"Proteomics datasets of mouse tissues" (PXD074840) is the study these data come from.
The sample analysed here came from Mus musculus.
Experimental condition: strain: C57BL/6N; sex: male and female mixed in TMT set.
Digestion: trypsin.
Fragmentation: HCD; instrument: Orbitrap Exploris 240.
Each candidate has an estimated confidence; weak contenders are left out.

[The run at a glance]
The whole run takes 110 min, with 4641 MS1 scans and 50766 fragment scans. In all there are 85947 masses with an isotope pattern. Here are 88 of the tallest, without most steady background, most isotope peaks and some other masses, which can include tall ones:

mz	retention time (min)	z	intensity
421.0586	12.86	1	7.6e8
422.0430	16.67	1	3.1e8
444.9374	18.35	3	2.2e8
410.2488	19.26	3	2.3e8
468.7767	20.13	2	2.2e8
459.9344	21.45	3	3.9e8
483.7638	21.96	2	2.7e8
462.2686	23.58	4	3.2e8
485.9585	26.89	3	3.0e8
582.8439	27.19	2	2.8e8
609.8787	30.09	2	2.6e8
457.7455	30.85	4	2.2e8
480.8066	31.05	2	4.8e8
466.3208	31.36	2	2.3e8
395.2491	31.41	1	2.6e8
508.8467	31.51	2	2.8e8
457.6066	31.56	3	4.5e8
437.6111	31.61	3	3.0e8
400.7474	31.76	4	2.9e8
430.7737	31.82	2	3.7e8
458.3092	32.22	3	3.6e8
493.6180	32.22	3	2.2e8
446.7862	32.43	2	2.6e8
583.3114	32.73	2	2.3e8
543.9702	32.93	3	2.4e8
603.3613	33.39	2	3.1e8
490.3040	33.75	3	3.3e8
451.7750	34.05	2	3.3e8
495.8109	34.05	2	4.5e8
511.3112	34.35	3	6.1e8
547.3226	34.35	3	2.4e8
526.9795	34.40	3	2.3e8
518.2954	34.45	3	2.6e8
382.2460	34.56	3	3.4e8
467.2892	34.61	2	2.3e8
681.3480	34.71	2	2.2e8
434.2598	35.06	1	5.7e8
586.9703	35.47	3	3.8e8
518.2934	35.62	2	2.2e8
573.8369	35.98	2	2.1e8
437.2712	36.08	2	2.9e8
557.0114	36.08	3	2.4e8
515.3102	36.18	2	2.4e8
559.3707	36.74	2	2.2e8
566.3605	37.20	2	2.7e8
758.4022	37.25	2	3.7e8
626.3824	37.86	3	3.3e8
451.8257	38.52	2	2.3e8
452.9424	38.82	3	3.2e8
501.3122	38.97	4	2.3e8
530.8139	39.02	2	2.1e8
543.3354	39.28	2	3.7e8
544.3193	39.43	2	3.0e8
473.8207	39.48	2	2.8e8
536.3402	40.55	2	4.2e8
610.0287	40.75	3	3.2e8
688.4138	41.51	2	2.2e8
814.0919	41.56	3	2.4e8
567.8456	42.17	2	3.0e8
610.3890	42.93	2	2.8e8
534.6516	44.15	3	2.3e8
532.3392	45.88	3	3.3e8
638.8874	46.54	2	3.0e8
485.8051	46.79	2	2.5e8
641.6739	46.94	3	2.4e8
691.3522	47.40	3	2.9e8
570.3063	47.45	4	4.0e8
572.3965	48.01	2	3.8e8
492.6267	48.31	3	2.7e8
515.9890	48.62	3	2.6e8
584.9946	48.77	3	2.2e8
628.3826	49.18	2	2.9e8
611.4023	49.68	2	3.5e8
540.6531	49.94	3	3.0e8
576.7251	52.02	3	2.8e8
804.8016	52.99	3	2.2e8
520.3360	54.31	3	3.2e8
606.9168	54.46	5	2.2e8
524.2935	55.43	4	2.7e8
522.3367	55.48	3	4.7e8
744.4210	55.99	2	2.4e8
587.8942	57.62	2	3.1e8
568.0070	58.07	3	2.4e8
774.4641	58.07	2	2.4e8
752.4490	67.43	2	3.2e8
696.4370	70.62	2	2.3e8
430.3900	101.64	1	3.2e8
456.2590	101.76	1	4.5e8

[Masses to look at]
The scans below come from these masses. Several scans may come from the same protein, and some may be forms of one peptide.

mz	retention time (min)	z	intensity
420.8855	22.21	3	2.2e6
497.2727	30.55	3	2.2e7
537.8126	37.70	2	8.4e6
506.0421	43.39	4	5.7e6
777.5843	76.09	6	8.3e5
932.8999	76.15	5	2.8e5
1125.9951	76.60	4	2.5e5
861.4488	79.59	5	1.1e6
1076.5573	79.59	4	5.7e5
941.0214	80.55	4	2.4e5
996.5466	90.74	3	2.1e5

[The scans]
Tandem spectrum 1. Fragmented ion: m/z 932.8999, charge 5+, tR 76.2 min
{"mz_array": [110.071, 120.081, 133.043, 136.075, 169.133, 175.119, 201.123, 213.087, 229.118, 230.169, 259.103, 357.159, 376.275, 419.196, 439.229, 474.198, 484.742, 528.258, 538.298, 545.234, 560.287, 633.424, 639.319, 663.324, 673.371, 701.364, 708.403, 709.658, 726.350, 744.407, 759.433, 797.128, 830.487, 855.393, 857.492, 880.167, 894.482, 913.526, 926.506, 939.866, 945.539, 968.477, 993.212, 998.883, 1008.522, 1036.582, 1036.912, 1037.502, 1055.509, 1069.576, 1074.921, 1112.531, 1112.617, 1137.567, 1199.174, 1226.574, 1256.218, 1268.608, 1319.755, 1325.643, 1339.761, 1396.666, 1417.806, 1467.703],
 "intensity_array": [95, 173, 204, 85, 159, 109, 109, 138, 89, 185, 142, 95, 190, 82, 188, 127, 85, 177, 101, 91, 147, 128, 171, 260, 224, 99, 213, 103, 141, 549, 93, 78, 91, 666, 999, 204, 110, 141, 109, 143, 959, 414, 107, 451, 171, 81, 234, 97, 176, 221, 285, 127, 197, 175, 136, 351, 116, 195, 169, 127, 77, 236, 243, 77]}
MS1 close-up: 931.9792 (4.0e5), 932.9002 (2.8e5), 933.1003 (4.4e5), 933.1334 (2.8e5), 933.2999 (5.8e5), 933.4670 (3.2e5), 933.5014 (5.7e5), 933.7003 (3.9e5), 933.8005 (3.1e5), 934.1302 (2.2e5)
Peak assignments:
* 376.275 = y1 +K(tmt)
* 633.424 = y3 +TR
* 926.506 = y13++
* 1199.174 = y16++ +TSK(tmt)
* 1319.755 = y19++ +GAL
* 880.167 = y19+++
* 1417.806 = y21++ +PV
* 945.539 = y21+++
* 998.883 = y22+++ +C(cam)
* 1036.582 = y23+++ +I
* 1074.921 = y24+++ +D
* 1112.617 = y25+++ +I
* 639.319 = b3 +(tmt)-MFM
* 726.350 = b4 +S
* 855.393 = b5 +E
* 968.477 = b6 +L
* 1055.509 = b7 +S
* 1112.531 = b8 +G
* 1226.574 = b9 +N
* 1325.643 = b10 +V
* 1037.502 = b7-H2O
* 201.123 = int(LS)
* 229.118 = int(ID)
* 259.103 = int(SGN)
* 357.159 = int(C(cam)PV)
* 120.081 = Imm-F
* 133.043 = Imm-C(cam)
* 136.075 = Imm-Y
* 230.169 = intact tag
* 1036.912 = y23+++ iso1
Leading candidate: (tmt)-MFMSELSGNVIDIC(cam)PVGALTSK(tmt)PYAFTARPWETRK(tmt) (very strong, 99%)
Protein: NADH-ubiquinone oxidoreductase 75 kDa subunit, mitochondrial (Ndufs1, Q91VD9)
Further peaks fit a co-eluting peptide: (tmt)-SDQIALPDFNAGAMENWGLVTYR (3+), giving y1 175.119, y3 439.229, y4 538.298, b3 560.287, b4 673.371, y6 708.403, b5 744.407, b6 857.492, y7 894.482, y8 1008.522, b8 1069.576, y9 1137.567, y10 1268.608, y12 1396.666, y13 1467.703

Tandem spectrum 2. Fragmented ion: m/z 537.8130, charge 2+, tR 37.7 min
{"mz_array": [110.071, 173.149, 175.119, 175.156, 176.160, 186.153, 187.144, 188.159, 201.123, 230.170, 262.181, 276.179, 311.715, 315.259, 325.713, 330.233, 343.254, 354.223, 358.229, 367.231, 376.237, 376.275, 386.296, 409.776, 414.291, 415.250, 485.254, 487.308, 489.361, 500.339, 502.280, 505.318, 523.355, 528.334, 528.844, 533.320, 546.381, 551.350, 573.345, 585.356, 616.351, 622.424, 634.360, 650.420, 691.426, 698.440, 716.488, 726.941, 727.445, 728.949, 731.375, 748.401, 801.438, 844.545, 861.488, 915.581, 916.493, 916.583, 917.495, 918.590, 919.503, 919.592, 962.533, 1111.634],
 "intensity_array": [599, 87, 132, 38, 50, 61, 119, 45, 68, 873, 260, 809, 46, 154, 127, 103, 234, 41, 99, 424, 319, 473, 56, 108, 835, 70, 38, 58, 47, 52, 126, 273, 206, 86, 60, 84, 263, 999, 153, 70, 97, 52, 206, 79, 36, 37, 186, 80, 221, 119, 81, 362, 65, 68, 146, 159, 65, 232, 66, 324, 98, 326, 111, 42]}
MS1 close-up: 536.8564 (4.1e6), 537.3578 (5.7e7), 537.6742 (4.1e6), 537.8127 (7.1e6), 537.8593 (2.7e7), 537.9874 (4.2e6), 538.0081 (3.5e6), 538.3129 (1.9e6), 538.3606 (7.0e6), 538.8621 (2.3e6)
Peak assignments:
* 175.119 = y1 +R
* 502.280 = y4 +PMV
* 343.254 = b1 +(tmt)-L
* 573.345 = b3 +TE
* 801.438 = b5 +PM
* 485.254 = y4-NH3
* 315.259 = a1
* 230.170 = intact tag
Leading candidate: (tmt)-LTEPMVR (strong, 90%)
Protein: NADH-ubiquinone oxidoreductase 75 kDa subunit, mitochondrial (Ndufs1, Q91VD9)
Further peaks fit a co-eluting peptide: (tmt)-IAHVTLNEEK(tmt) (3+), giving y1 376.275, b2 414.291, y2 505.318, b3 551.350, y3 634.360, b4 650.420, y4 748.401, y5 861.488, y6 962.533

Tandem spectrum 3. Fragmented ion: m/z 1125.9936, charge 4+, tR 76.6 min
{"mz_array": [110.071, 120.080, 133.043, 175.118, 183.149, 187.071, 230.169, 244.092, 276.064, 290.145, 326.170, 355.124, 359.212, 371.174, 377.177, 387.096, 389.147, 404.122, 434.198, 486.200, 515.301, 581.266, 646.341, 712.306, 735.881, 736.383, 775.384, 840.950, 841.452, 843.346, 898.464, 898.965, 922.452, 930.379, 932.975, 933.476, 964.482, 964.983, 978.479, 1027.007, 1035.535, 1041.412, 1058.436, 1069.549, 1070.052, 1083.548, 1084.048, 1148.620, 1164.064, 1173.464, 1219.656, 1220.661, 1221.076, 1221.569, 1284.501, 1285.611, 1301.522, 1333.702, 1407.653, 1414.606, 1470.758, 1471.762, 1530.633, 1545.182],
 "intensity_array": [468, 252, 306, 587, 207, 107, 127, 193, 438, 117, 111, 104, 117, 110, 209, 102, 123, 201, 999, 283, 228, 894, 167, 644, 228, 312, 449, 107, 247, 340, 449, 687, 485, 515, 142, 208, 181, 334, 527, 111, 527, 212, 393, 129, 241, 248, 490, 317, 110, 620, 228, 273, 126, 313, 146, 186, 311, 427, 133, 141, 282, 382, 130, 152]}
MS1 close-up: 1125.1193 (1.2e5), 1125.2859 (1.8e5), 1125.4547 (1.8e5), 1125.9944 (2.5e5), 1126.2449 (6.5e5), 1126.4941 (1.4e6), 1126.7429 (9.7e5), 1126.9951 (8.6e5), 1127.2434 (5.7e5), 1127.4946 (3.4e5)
Peak assignments:
* 175.118 = y1 +R
* 290.145 = y2 +D
* 377.177 = y3 +S
* 434.198 = y4 +G
* 581.266 = y5 +F
* 712.306 = y6 +M
* 843.346 = y7 +M
* 930.379 = y8 +S
* 1058.436 = y9 +Q
* 1173.464 = y10 +D
* 1301.522 = y11 +Q
* 1414.606 = y12 +L
* 359.212 = b1 +(tmt)-E
* 515.301 = b3 +GV
* 646.341 = b4 +M
* 775.384 = b5 +E
* 922.452 = b6 +F
* 1035.535 = b7 +L
* 1148.620 = b8 +L
* 1219.656 = b9 +A
* 1333.702 = b10 +N
* 1470.758 = b11 +H
* 735.881 = b11++
* 840.950 = b13++ +PL
* 898.464 = b14++ +D
* 978.479 = b15++ +C(cam)
* 1027.007 = b16++ +P
* 1083.548 = b17++ +I
* 1221.076 = b19++ +C(cam)D
* 1041.412 = y9-NH3
* 1284.501 = y11-NH3
* 187.071 = int(GE)
* 244.092 = int(DQ)
* 276.064 = int(DC(cam))
* 326.170 = int(PLD)
* 371.174 = int(C(cam)PI)
* 389.147 = int(LDC(cam))
* 404.122 = int(C(cam)DQ)
* 486.200 = int(PLDC(cam))
* 110.071 = Imm-H
* 120.080 = Imm-F
* 133.043 = Imm-C(cam)
* 230.169 = intact tag
* 736.383 = b11++ iso1
* 898.965 = b14++ iso1
* 1084.048 = b17++ iso1
* 1220.661 = b9 iso1
* 1221.569 = b19++ iso1
* 1471.762 = b11 iso1
Leading candidate: (tmt)-EGVMEFLLANHPLDC(cam)PIC(cam)DQGGEC(cam)DLQDQSMMFGSDR (very strong, 99%)
Protein: NADH-ubiquinone oxidoreductase 75 kDa subunit, mitochondrial (Ndufs1, Q91VD9)

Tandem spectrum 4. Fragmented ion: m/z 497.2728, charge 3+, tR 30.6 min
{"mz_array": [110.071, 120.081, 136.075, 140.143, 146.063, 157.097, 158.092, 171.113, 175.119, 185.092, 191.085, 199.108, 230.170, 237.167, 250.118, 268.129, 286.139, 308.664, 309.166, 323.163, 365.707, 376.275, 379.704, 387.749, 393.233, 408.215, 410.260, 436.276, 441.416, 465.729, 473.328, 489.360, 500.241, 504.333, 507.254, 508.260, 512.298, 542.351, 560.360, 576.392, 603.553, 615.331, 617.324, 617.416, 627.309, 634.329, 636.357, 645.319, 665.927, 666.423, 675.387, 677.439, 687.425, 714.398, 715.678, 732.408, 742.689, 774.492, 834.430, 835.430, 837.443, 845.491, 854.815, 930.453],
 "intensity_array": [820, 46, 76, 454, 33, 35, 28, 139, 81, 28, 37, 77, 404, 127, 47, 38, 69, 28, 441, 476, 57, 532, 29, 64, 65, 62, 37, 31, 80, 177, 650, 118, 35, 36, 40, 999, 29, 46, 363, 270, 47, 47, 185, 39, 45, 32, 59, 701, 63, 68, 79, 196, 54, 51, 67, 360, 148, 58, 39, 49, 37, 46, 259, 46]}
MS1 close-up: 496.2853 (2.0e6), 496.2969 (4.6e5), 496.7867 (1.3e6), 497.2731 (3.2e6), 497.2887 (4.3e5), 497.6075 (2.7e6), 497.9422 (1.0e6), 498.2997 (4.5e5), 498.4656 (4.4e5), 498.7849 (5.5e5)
Peak assignments:
* 376.275 = y1 +K(tmt)
* 473.328 = y2 +P
* 237.167 = y2++
* 560.360 = y3 +S
* 675.387 = y4 +D
* 732.408 = y5 +G
* 845.491 = y6 +L
* 393.233 = b1 +(tmt)-Y
* 508.260 = b2 +D
* 645.319 = b3 +H
* 323.163 = b3++
* 379.704 = b4++ +L
* 408.215 = b5++ +G
* 930.453 = b6 +D
* 465.729 = b6++
* 542.351 = y3-H2O
* 714.398 = y5-H2O
* 627.309 = b3-H2O
* 500.241 = b7-H2O++
* 617.324 = a3
* 157.097 = int(SP-CO)
* 171.113 = int(LG)
* 185.092 = int(SP)
* 286.139 = int(LGD)
* 110.071 = Imm-H
* 136.075 = Imm-Y
* 230.170 = intact tag
Leading candidate: (tmt)-YDHLGDSPK(tmt) (very strong, 99%)
Protein: NADH-ubiquinone oxidoreductase 75 kDa subunit, mitochondrial (Ndufs1, Q91VD9)

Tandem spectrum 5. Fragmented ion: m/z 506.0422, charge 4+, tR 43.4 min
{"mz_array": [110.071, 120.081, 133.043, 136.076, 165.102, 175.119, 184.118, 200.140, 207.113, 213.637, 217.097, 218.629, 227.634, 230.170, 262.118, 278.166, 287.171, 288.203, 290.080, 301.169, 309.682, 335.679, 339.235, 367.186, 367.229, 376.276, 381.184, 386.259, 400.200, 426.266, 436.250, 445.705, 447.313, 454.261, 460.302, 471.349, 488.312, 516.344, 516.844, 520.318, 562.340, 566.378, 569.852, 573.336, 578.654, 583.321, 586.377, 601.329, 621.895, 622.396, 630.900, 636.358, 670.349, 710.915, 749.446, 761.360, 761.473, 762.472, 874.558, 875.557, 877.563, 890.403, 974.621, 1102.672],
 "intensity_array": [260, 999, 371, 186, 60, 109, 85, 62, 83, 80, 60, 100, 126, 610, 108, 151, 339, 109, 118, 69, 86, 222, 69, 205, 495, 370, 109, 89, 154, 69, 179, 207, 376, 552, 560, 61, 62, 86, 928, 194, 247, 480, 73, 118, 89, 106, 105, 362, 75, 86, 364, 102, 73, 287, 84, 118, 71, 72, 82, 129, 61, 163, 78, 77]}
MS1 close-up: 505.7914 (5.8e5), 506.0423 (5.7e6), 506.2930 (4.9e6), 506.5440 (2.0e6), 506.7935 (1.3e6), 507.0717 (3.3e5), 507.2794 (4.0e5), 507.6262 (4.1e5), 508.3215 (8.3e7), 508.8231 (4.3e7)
Peak assignments:
* 376.276 = y1 +K(tmt)
* 447.313 = y2 +A
* 562.340 = y3 +D
* 460.302 = y4++ +K(tmt)
* 516.844 = y5++ +L
* 566.378 = y6++ +V
* 630.900 = y7++ +E
* 710.915 = y8++ +C(cam)
* 367.229 = b1 +(tmt)-H
* 184.118 = b1++
* 454.261 = b2 +S
* 227.634 = b2++
* 601.329 = b3 +F
* 301.169 = b3++
* 761.360 = b4 +C(cam)
* 381.184 = b4++
* 890.403 = b5 +E
* 445.705 = b5++
* 621.895 = y7-H2O++
* 436.250 = b2-H2O
* 218.629 = b2-H2O++
* 583.321 = b3-H2O
* 339.235 = a1
* 426.266 = a2
* 573.336 = a3
* 290.080 = int(C(cam)E)
* 471.349 = int(LK(tmt))
* 586.377 = int(LK(tmt)D)
* 110.071 = Imm-H
* 120.081 = Imm-F
* 133.043 = Imm-C(cam)
* 230.170 = intact tag
* 622.396 = y7-H2O++ iso1
Leading candidate: (tmt)-HSFC(cam)EVLK(tmt)DAK(tmt) (very strong, 99%)
Protein: NADH-ubiquinone oxidoreductase 75 kDa subunit, mitochondrial (Ndufs1, Q91VD9)

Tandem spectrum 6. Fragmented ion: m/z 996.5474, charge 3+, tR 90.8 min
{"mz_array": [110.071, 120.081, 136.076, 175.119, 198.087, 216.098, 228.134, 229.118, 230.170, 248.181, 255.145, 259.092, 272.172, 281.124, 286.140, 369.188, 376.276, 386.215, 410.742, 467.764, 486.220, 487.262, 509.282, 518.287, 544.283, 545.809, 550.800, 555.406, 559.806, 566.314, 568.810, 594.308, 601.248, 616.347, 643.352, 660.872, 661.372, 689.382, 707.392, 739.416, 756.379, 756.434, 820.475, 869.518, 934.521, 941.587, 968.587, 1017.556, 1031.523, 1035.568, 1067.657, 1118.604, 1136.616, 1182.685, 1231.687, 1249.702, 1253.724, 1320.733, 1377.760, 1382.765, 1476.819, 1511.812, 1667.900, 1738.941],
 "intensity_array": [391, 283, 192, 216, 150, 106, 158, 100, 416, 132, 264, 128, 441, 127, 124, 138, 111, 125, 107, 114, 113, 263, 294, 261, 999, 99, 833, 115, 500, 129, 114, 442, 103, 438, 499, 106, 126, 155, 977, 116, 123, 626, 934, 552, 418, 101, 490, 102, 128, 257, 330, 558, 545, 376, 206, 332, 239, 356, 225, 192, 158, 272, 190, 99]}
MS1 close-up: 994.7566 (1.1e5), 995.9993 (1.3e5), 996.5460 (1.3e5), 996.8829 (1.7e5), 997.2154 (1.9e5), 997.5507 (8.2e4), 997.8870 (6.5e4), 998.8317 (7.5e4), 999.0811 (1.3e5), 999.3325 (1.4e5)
Peak assignments:
* 175.119 = y1 +R
* 272.172 = y2 +P
* 386.215 = y3 +N
* 487.262 = y4 +T
* 544.283 = y5 +G
* 643.352 = y6 +V
* 756.434 = y7 +L
* 869.518 = y8 +L
* 968.587 = y9 +V
* 1067.657 = y10 +V
* 1182.685 = y11 +D
* 1253.724 = y12 +A
* 1382.765 = y13 +E
* 1511.812 = y14 +E
* 1667.900 = y16 +GV
* 1738.941 = y17 +A
* 594.308 = b3 +(tmt)-SNY
* 707.392 = b4 +L
* 820.475 = b5 +L
* 934.521 = b6 +N
* 1035.568 = b7 +T
* 1136.616 = b8 +T
* 1249.702 = b9 +I
* 1320.733 = b10 +A
* 1377.760 = b11 +G
* 1476.819 = b12 +V
* 255.145 = y2-NH3
* 369.188 = y3-NH3
* 739.416 = y7-NH3
* 689.382 = b4-H2O
* 1017.556 = b7-H2O
* 1118.604 = b8-H2O
* 1231.687 = b9-H2O
* 566.314 = a3
* 198.087 = int(NT-H2O)
* 216.098 = int(NT)
* 228.134 = int(LN)
* 229.118 = int(VE)
* 259.092 = int(EE)
* 286.140 = int(GVE)
* 136.076 = Imm-Y
* 230.170 = intact tag
Leading candidate: (tmt)-SNYLLNTTIAGVEEADVVLLVGTNPR (very strong, 99%)
Protein: NADH-ubiquinone oxidoreductase 75 kDa subunit, mitochondrial (Ndufs1, Q91VD9)

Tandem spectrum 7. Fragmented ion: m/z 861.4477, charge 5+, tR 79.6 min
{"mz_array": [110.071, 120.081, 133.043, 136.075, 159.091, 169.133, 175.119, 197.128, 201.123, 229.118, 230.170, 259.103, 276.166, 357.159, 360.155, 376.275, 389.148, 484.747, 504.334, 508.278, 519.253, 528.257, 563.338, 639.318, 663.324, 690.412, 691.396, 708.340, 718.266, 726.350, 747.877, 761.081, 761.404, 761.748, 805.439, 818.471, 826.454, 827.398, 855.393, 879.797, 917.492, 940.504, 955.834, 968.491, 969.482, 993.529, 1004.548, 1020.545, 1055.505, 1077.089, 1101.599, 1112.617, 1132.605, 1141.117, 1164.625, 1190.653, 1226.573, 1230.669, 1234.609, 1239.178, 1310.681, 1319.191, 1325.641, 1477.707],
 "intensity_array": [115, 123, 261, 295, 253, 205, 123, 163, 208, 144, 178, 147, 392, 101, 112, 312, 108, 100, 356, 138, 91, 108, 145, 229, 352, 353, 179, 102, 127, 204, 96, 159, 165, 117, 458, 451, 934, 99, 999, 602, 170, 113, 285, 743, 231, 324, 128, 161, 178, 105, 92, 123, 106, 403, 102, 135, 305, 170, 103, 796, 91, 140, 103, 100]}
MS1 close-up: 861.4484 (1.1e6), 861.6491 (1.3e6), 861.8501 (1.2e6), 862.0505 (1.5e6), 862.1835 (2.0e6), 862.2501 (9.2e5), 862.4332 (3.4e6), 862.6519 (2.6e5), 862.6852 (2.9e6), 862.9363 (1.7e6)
Relative to scan 1, the neutral mass is about 357.26 Da lighter. Shared peaks include that scan's b3, b4, b5, b7, b9 and b10. Shifted by that mass, divided by the ion's charge: scan 1's y3 to 276.166 (y2 here), y13++ to 747.877 (y12++ here), y16++ to 1020.545 (y15++ here), y19++ to 1141.117 (y18++ here), y19+++ to 761.081 (y18+++ here).
Peak assignments:
* 175.119 = y1 +R
* 276.166 = y2 +T
* 747.877 = y12++
* 1020.545 = y15++ +TSK(tmt)
* 1077.089 = y16++ +L
* 1141.117 = y18++ +GA
* 761.081 = y18+++
* 1190.653 = y19++ +V
* 1239.178 = y20++ +P
* 826.454 = y20+++
* 1319.191 = y21++ +C(cam)
* 879.797 = y21+++
* 917.492 = y22+++ +I
* 955.834 = y23+++ +D
* 993.529 = y24+++ +I
* 508.278 = b2 +(tmt)-MF
* 639.318 = b3 +M
* 726.350 = b4 +S
* 855.393 = b5 +E
* 1055.505 = b7 +LS
* 1226.573 = b9 +GN
* 1325.641 = b10 +V
* 1477.707 = y12-NH3
* 1132.605 = y18-NH3++
* 1230.669 = y20-NH3++
* 1310.681 = y21-NH3++
* 708.340 = b4-H2O
* 827.398 = a5
* 169.133 = int(PV-CO)
* 197.128 = int(PV)
* 201.123 = int(LS)
* 229.118 = int(ID)
* 259.103 = int(SGN)
* 357.159 = int(C(cam)PV)
* 389.148 = int(DIC(cam))
* 120.081 = Imm-F
* 133.043 = Imm-C(cam)
* 136.075 = Imm-Y
* 159.091 = Imm-W
* 230.170 = intact tag
Leading candidate: (tmt)-MFMSELSGNVIDIC(cam)PVGALTSK(tmt)PYAFTARPWETR (very strong, 99%)
Protein: NADH-ubiquinone oxidoreductase 75 kDa subunit, mitochondrial (Ndufs1, Q91VD9)

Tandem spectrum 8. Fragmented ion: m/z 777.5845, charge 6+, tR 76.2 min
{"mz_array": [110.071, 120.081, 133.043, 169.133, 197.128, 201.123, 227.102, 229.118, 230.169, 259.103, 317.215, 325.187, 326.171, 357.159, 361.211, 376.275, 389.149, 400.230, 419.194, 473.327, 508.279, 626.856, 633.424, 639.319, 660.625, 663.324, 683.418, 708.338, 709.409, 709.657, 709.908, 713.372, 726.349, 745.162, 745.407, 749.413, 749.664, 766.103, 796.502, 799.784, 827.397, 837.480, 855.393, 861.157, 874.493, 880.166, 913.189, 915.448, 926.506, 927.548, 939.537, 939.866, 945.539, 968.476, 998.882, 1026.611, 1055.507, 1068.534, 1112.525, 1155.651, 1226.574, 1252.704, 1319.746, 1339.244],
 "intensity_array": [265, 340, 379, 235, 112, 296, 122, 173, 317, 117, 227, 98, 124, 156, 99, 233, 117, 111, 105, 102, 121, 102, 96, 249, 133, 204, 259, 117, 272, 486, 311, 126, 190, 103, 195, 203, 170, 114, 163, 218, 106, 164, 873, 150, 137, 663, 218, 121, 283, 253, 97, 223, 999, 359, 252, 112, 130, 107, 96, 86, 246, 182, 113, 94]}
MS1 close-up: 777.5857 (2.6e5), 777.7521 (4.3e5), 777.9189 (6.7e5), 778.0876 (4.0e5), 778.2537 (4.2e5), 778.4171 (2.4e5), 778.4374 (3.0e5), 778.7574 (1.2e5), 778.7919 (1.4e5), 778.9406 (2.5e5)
Same neutral mass as scan 1, at another charge and at about the same time. Shared peaks include scan 1's b9, y1, y3, y13++, y19++, y19+++, y21+++ and y22+++.
Peak assignments:
* 376.275 = y1 +K(tmt)
* 633.424 = y3 +TR
* 317.215 = y3++
* 926.506 = y13++
* 766.103 = y15+++ +SK(tmt)
* 799.784 = y16+++ +T
* 837.480 = y17+++ +L
* 861.157 = y18+++ +A
* 1319.746 = y19++ +G
* 880.166 = y19+++
* 913.189 = y20+++ +V
* 945.539 = y21+++ +P
* 998.882 = y22+++ +C(cam)
* 361.211 = b1 +(tmt)-M
* 508.279 = b2 +F
* 639.319 = b3 +M
* 726.349 = b4 +S
* 855.393 = b5 +E
* 968.476 = b6 +L
* 1055.507 = b7 +S
* 1112.525 = b8 +G
* 1226.574 = b9 +N
* 708.338 = b4-H2O
* 827.397 = a5
* 169.133 = int(PV-CO)
* 197.128 = int(PV)
* 201.123 = int(LS)
* 229.118 = int(ID)
* 259.103 = int(SGN)
* 325.187 = int(PVGA)
* 357.159 = int(C(cam)PV)
* 389.149 = int(DIC(cam))
* 120.081 = Imm-F
* 133.043 = Imm-C(cam)
* 230.169 = intact tag
Leading candidate: (tmt)-MFMSELSGNVIDIC(cam)PVGALTSK(tmt)PYAFTARPWETRK(tmt) (very strong, 99%)
Protein: NADH-ubiquinone oxidoreductase 75 kDa subunit, mitochondrial (Ndufs1, Q91VD9)

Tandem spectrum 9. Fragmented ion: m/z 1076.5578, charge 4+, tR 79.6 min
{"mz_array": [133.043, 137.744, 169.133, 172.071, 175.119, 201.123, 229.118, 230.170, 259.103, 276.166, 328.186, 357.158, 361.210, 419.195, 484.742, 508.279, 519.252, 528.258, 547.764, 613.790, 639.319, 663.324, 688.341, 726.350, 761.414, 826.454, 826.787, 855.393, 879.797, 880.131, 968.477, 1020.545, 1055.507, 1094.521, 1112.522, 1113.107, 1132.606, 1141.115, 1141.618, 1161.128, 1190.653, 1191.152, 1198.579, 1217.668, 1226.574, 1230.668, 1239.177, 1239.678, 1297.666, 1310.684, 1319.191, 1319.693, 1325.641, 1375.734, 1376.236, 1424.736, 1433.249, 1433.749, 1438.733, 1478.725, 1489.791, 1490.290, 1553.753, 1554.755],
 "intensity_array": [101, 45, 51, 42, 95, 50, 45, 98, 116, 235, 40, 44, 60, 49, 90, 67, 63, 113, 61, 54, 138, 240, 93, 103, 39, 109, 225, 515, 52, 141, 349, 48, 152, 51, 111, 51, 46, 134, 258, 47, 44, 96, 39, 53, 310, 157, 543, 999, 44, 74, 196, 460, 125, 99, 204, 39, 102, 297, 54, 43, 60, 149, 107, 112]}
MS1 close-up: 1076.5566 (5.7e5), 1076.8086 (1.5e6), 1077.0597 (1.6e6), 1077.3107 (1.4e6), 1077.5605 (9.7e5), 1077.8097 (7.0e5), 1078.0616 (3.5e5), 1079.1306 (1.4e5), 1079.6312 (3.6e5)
The same neutral mass as scan 7, at another charge and at about the same time. Recurring here: that scan's y2, y15++, y18++, y19++, y20++, y20+++, y21++ and y21+++.
Peak assignments:
* 175.119 = y1 +R
* 276.166 = y2 +T
* 688.341 = y5 +PWE
* 1020.545 = y15++
* 1141.115 = y18++ +GAL
* 1190.653 = y19++ +V
* 1239.177 = y20++ +P
* 826.454 = y20+++
* 1319.191 = y21++ +C(cam)
* 879.797 = y21+++
* 1375.734 = y22++ +I
* 1433.249 = y23++ +D
* 1489.791 = y24++ +I
* 361.210 = b1 +(tmt)-M
* 508.279 = b2 +F
* 639.319 = b3 +M
* 726.350 = b4 +S
* 855.393 = b5 +E
* 968.477 = b6 +L
* 1055.507 = b7 +S
* 1112.522 = b8 +G
* 1226.574 = b9 +N
* 1325.641 = b10 +V
* 1438.733 = b11 +I
* 1553.753 = b12 +D
* 1132.606 = y18-NH3++
* 1230.668 = y20-NH3++
* 1310.684 = y21-NH3++
* 1424.736 = y23-NH3++
* 1094.521 = b8-H2O
* 1198.579 = a9
* 172.071 = int(GN)
* 201.123 = int(LS)
* 229.118 = int(ID)
* 259.103 = int(SGN)
* 328.186 = int(VID)
* 357.158 = int(C(cam)PV)
* 133.043 = Imm-C(cam)
* 230.170 = intact tag
* 826.787 = y20+++ iso1
* 880.131 = y21+++ iso1
* 1141.618 = y18++ iso1
* 1191.152 = y19++ iso1
* 1239.678 = y20++ iso1
* 1319.693 = y21++ iso1
* 1376.236 = y22++ iso1
* 1433.749 = y23++ iso1
* 1490.290 = y24++ iso1
* 1554.755 = b12 iso1
Leading candidate: (tmt)-MFMSELSGNVIDIC(cam)PVGALTSK(tmt)PYAFTARPWETR (very strong, 99%)
Protein: NADH-ubiquinone oxidoreductase 75 kDa subunit, mitochondrial (Ndufs1, Q91VD9)

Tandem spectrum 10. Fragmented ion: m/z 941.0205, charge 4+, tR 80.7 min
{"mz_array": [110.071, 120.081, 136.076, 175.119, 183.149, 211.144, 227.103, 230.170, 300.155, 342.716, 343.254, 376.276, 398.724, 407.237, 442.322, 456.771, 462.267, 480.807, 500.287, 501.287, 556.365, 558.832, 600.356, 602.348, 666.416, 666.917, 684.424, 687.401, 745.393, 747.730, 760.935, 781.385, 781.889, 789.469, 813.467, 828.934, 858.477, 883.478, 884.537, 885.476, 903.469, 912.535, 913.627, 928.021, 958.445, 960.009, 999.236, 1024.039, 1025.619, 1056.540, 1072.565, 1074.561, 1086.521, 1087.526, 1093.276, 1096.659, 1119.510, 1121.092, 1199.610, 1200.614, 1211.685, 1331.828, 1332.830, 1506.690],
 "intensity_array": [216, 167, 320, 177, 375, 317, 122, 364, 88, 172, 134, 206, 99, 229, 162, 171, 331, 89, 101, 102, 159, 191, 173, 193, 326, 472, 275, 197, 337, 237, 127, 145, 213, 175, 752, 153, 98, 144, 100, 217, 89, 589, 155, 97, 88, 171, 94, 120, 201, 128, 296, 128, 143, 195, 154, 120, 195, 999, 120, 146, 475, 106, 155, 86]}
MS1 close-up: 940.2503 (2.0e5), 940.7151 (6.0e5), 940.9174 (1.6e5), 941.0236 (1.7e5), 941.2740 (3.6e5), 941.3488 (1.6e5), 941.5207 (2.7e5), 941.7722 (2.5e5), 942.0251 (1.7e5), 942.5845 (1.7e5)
Peak assignments:
* 175.119 = y1 +R
* 462.267 = y4 +SIS
* 1119.510 = y9
* 903.469 = y13++
* 960.009 = y14++ +L
* 1024.039 = y15++ +Q
* 1072.565 = y16++ +P
* 1121.092 = y17++ +P
* 747.730 = y17+++
* 343.254 = b1 +(tmt)-L
* 442.322 = b2 +V
* 556.365 = b3 +N
* 684.424 = b4 +Q
* 813.467 = b5 +E
* 912.535 = b6 +V
* 1025.619 = b7 +L
* 1096.659 = b8 +A
* 1211.685 = b9 +D
* 666.416 = b4-H2O
* 884.537 = a6
* 183.149 = int(PL-CO)
* 211.144 = int(PL)
* 300.155 = int(LAD)
* 120.081 = Imm-F
* 136.076 = Imm-Y
* 230.170 = intact tag
Leading candidate: (tmt)-LVNQEVLADPLVPPQLTIK(tmt)DFYMTDSISR (very strong, 99%)
Protein: NADH-ubiquinone oxidoreductase 75 kDa subunit, mitochondrial (Ndufs1, Q91VD9)

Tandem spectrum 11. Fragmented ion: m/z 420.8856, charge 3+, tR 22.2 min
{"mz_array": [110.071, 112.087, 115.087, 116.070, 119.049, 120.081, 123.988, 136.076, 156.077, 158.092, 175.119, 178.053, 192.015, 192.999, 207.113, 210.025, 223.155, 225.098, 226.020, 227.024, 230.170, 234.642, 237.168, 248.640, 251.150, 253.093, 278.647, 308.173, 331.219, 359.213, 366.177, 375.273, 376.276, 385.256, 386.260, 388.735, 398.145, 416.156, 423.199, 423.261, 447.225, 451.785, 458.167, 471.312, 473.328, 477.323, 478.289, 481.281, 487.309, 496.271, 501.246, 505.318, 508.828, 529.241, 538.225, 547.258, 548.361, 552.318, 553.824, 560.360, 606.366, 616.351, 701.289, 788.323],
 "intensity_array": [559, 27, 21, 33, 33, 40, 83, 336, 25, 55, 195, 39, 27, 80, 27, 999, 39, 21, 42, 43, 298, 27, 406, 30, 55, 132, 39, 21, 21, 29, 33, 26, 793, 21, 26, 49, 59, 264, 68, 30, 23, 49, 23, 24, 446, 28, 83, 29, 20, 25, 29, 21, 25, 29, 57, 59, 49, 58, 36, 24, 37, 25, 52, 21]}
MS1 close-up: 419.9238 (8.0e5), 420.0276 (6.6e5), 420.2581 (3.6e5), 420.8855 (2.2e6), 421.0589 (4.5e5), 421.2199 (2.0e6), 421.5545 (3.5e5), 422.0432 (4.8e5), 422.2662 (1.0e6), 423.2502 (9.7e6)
Compared with scan 4, the neutral mass is about 229.16 Da lighter. Shared peaks include scan 4's y1, y2, y2++ and y3. Moved by the same mass: that scan's b3 to 416.156, b6 to 701.289.
Peak assignments:
* 376.276 = y1 +K(tmt)
* 473.328 = y2 +P
* 237.168 = y2++
* 560.360 = y3 +S
* 416.156 = b3 +YDH
* 529.241 = b4 +L
* 701.289 = b6 +GD
* 788.323 = b7 +S
* 398.145 = b3-H2O
* 501.246 = a4
* 223.155 = int(HL-CO)
* 225.098 = int(DH-CO)
* 251.150 = int(HL)
* 253.093 = int(DH)
* 308.173 = int(HLG)
* 366.177 = int(DHL)
* 423.199 = int(DHLG)
* 110.071 = Imm-H
* 136.076 = Imm-Y
* 230.170 = intact tag
Leading candidate: YDHLGDSPK(tmt) (very strong, 98%)
Protein: NADH-ubiquinone oxidoreductase 75 kDa subunit, mitochondrial (Ndufs1, Q91VD9)

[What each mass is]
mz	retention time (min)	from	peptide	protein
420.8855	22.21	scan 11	YDHLGDSPK(tmt)	Ndufs1
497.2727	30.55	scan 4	(tmt)-YDHLGDSPK(tmt)	Ndufs1
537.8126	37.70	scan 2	(tmt)-LTEPMVR	Ndufs1
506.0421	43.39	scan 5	(tmt)-HSFC(cam)EVLK(tmt)DAK(tmt)	Ndufs1
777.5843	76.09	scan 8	(tmt)-MFMSELSGNVIDIC(cam)PVGALTSK(tmt)PYAFTARPWETRK(tmt)	Ndufs1
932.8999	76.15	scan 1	(tmt)-MFMSELSGNVIDIC(cam)PVGALTSK(tmt)PYAFTARPWETRK(tmt)	Ndufs1
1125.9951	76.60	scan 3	(tmt)-EGVMEFLLANHPLDC(cam)PIC(cam)DQGGEC(cam)DLQDQSMMFGSDR	Ndufs1
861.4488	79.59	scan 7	(tmt)-MFMSELSGNVIDIC(cam)PVGALTSK(tmt)PYAFTARPWETR	Ndufs1
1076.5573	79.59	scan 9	(tmt)-MFMSELSGNVIDIC(cam)PVGALTSK(tmt)PYAFTARPWETR	Ndufs1
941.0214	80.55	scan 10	(tmt)-LVNQEVLADPLVPPQLTIK(tmt)DFYMTDSISR	Ndufs1
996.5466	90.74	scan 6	(tmt)-SNYLLNTTIAGVEEADVVLLVGTNPR	Ndufs1

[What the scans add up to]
- Scans 1, 2, 3, 4, 5, 6, 7, 8, 9, 10 and 11: 8 peptides of NADH-ubiquinone oxidoreductase 75 kDa subunit, mitochondrial (Ndufs1, Q91VD9). These scans cover residues 114-150, 213-247, 302-308, 383-408, 442-450, 460-470 and 674-702 of its 727 residues.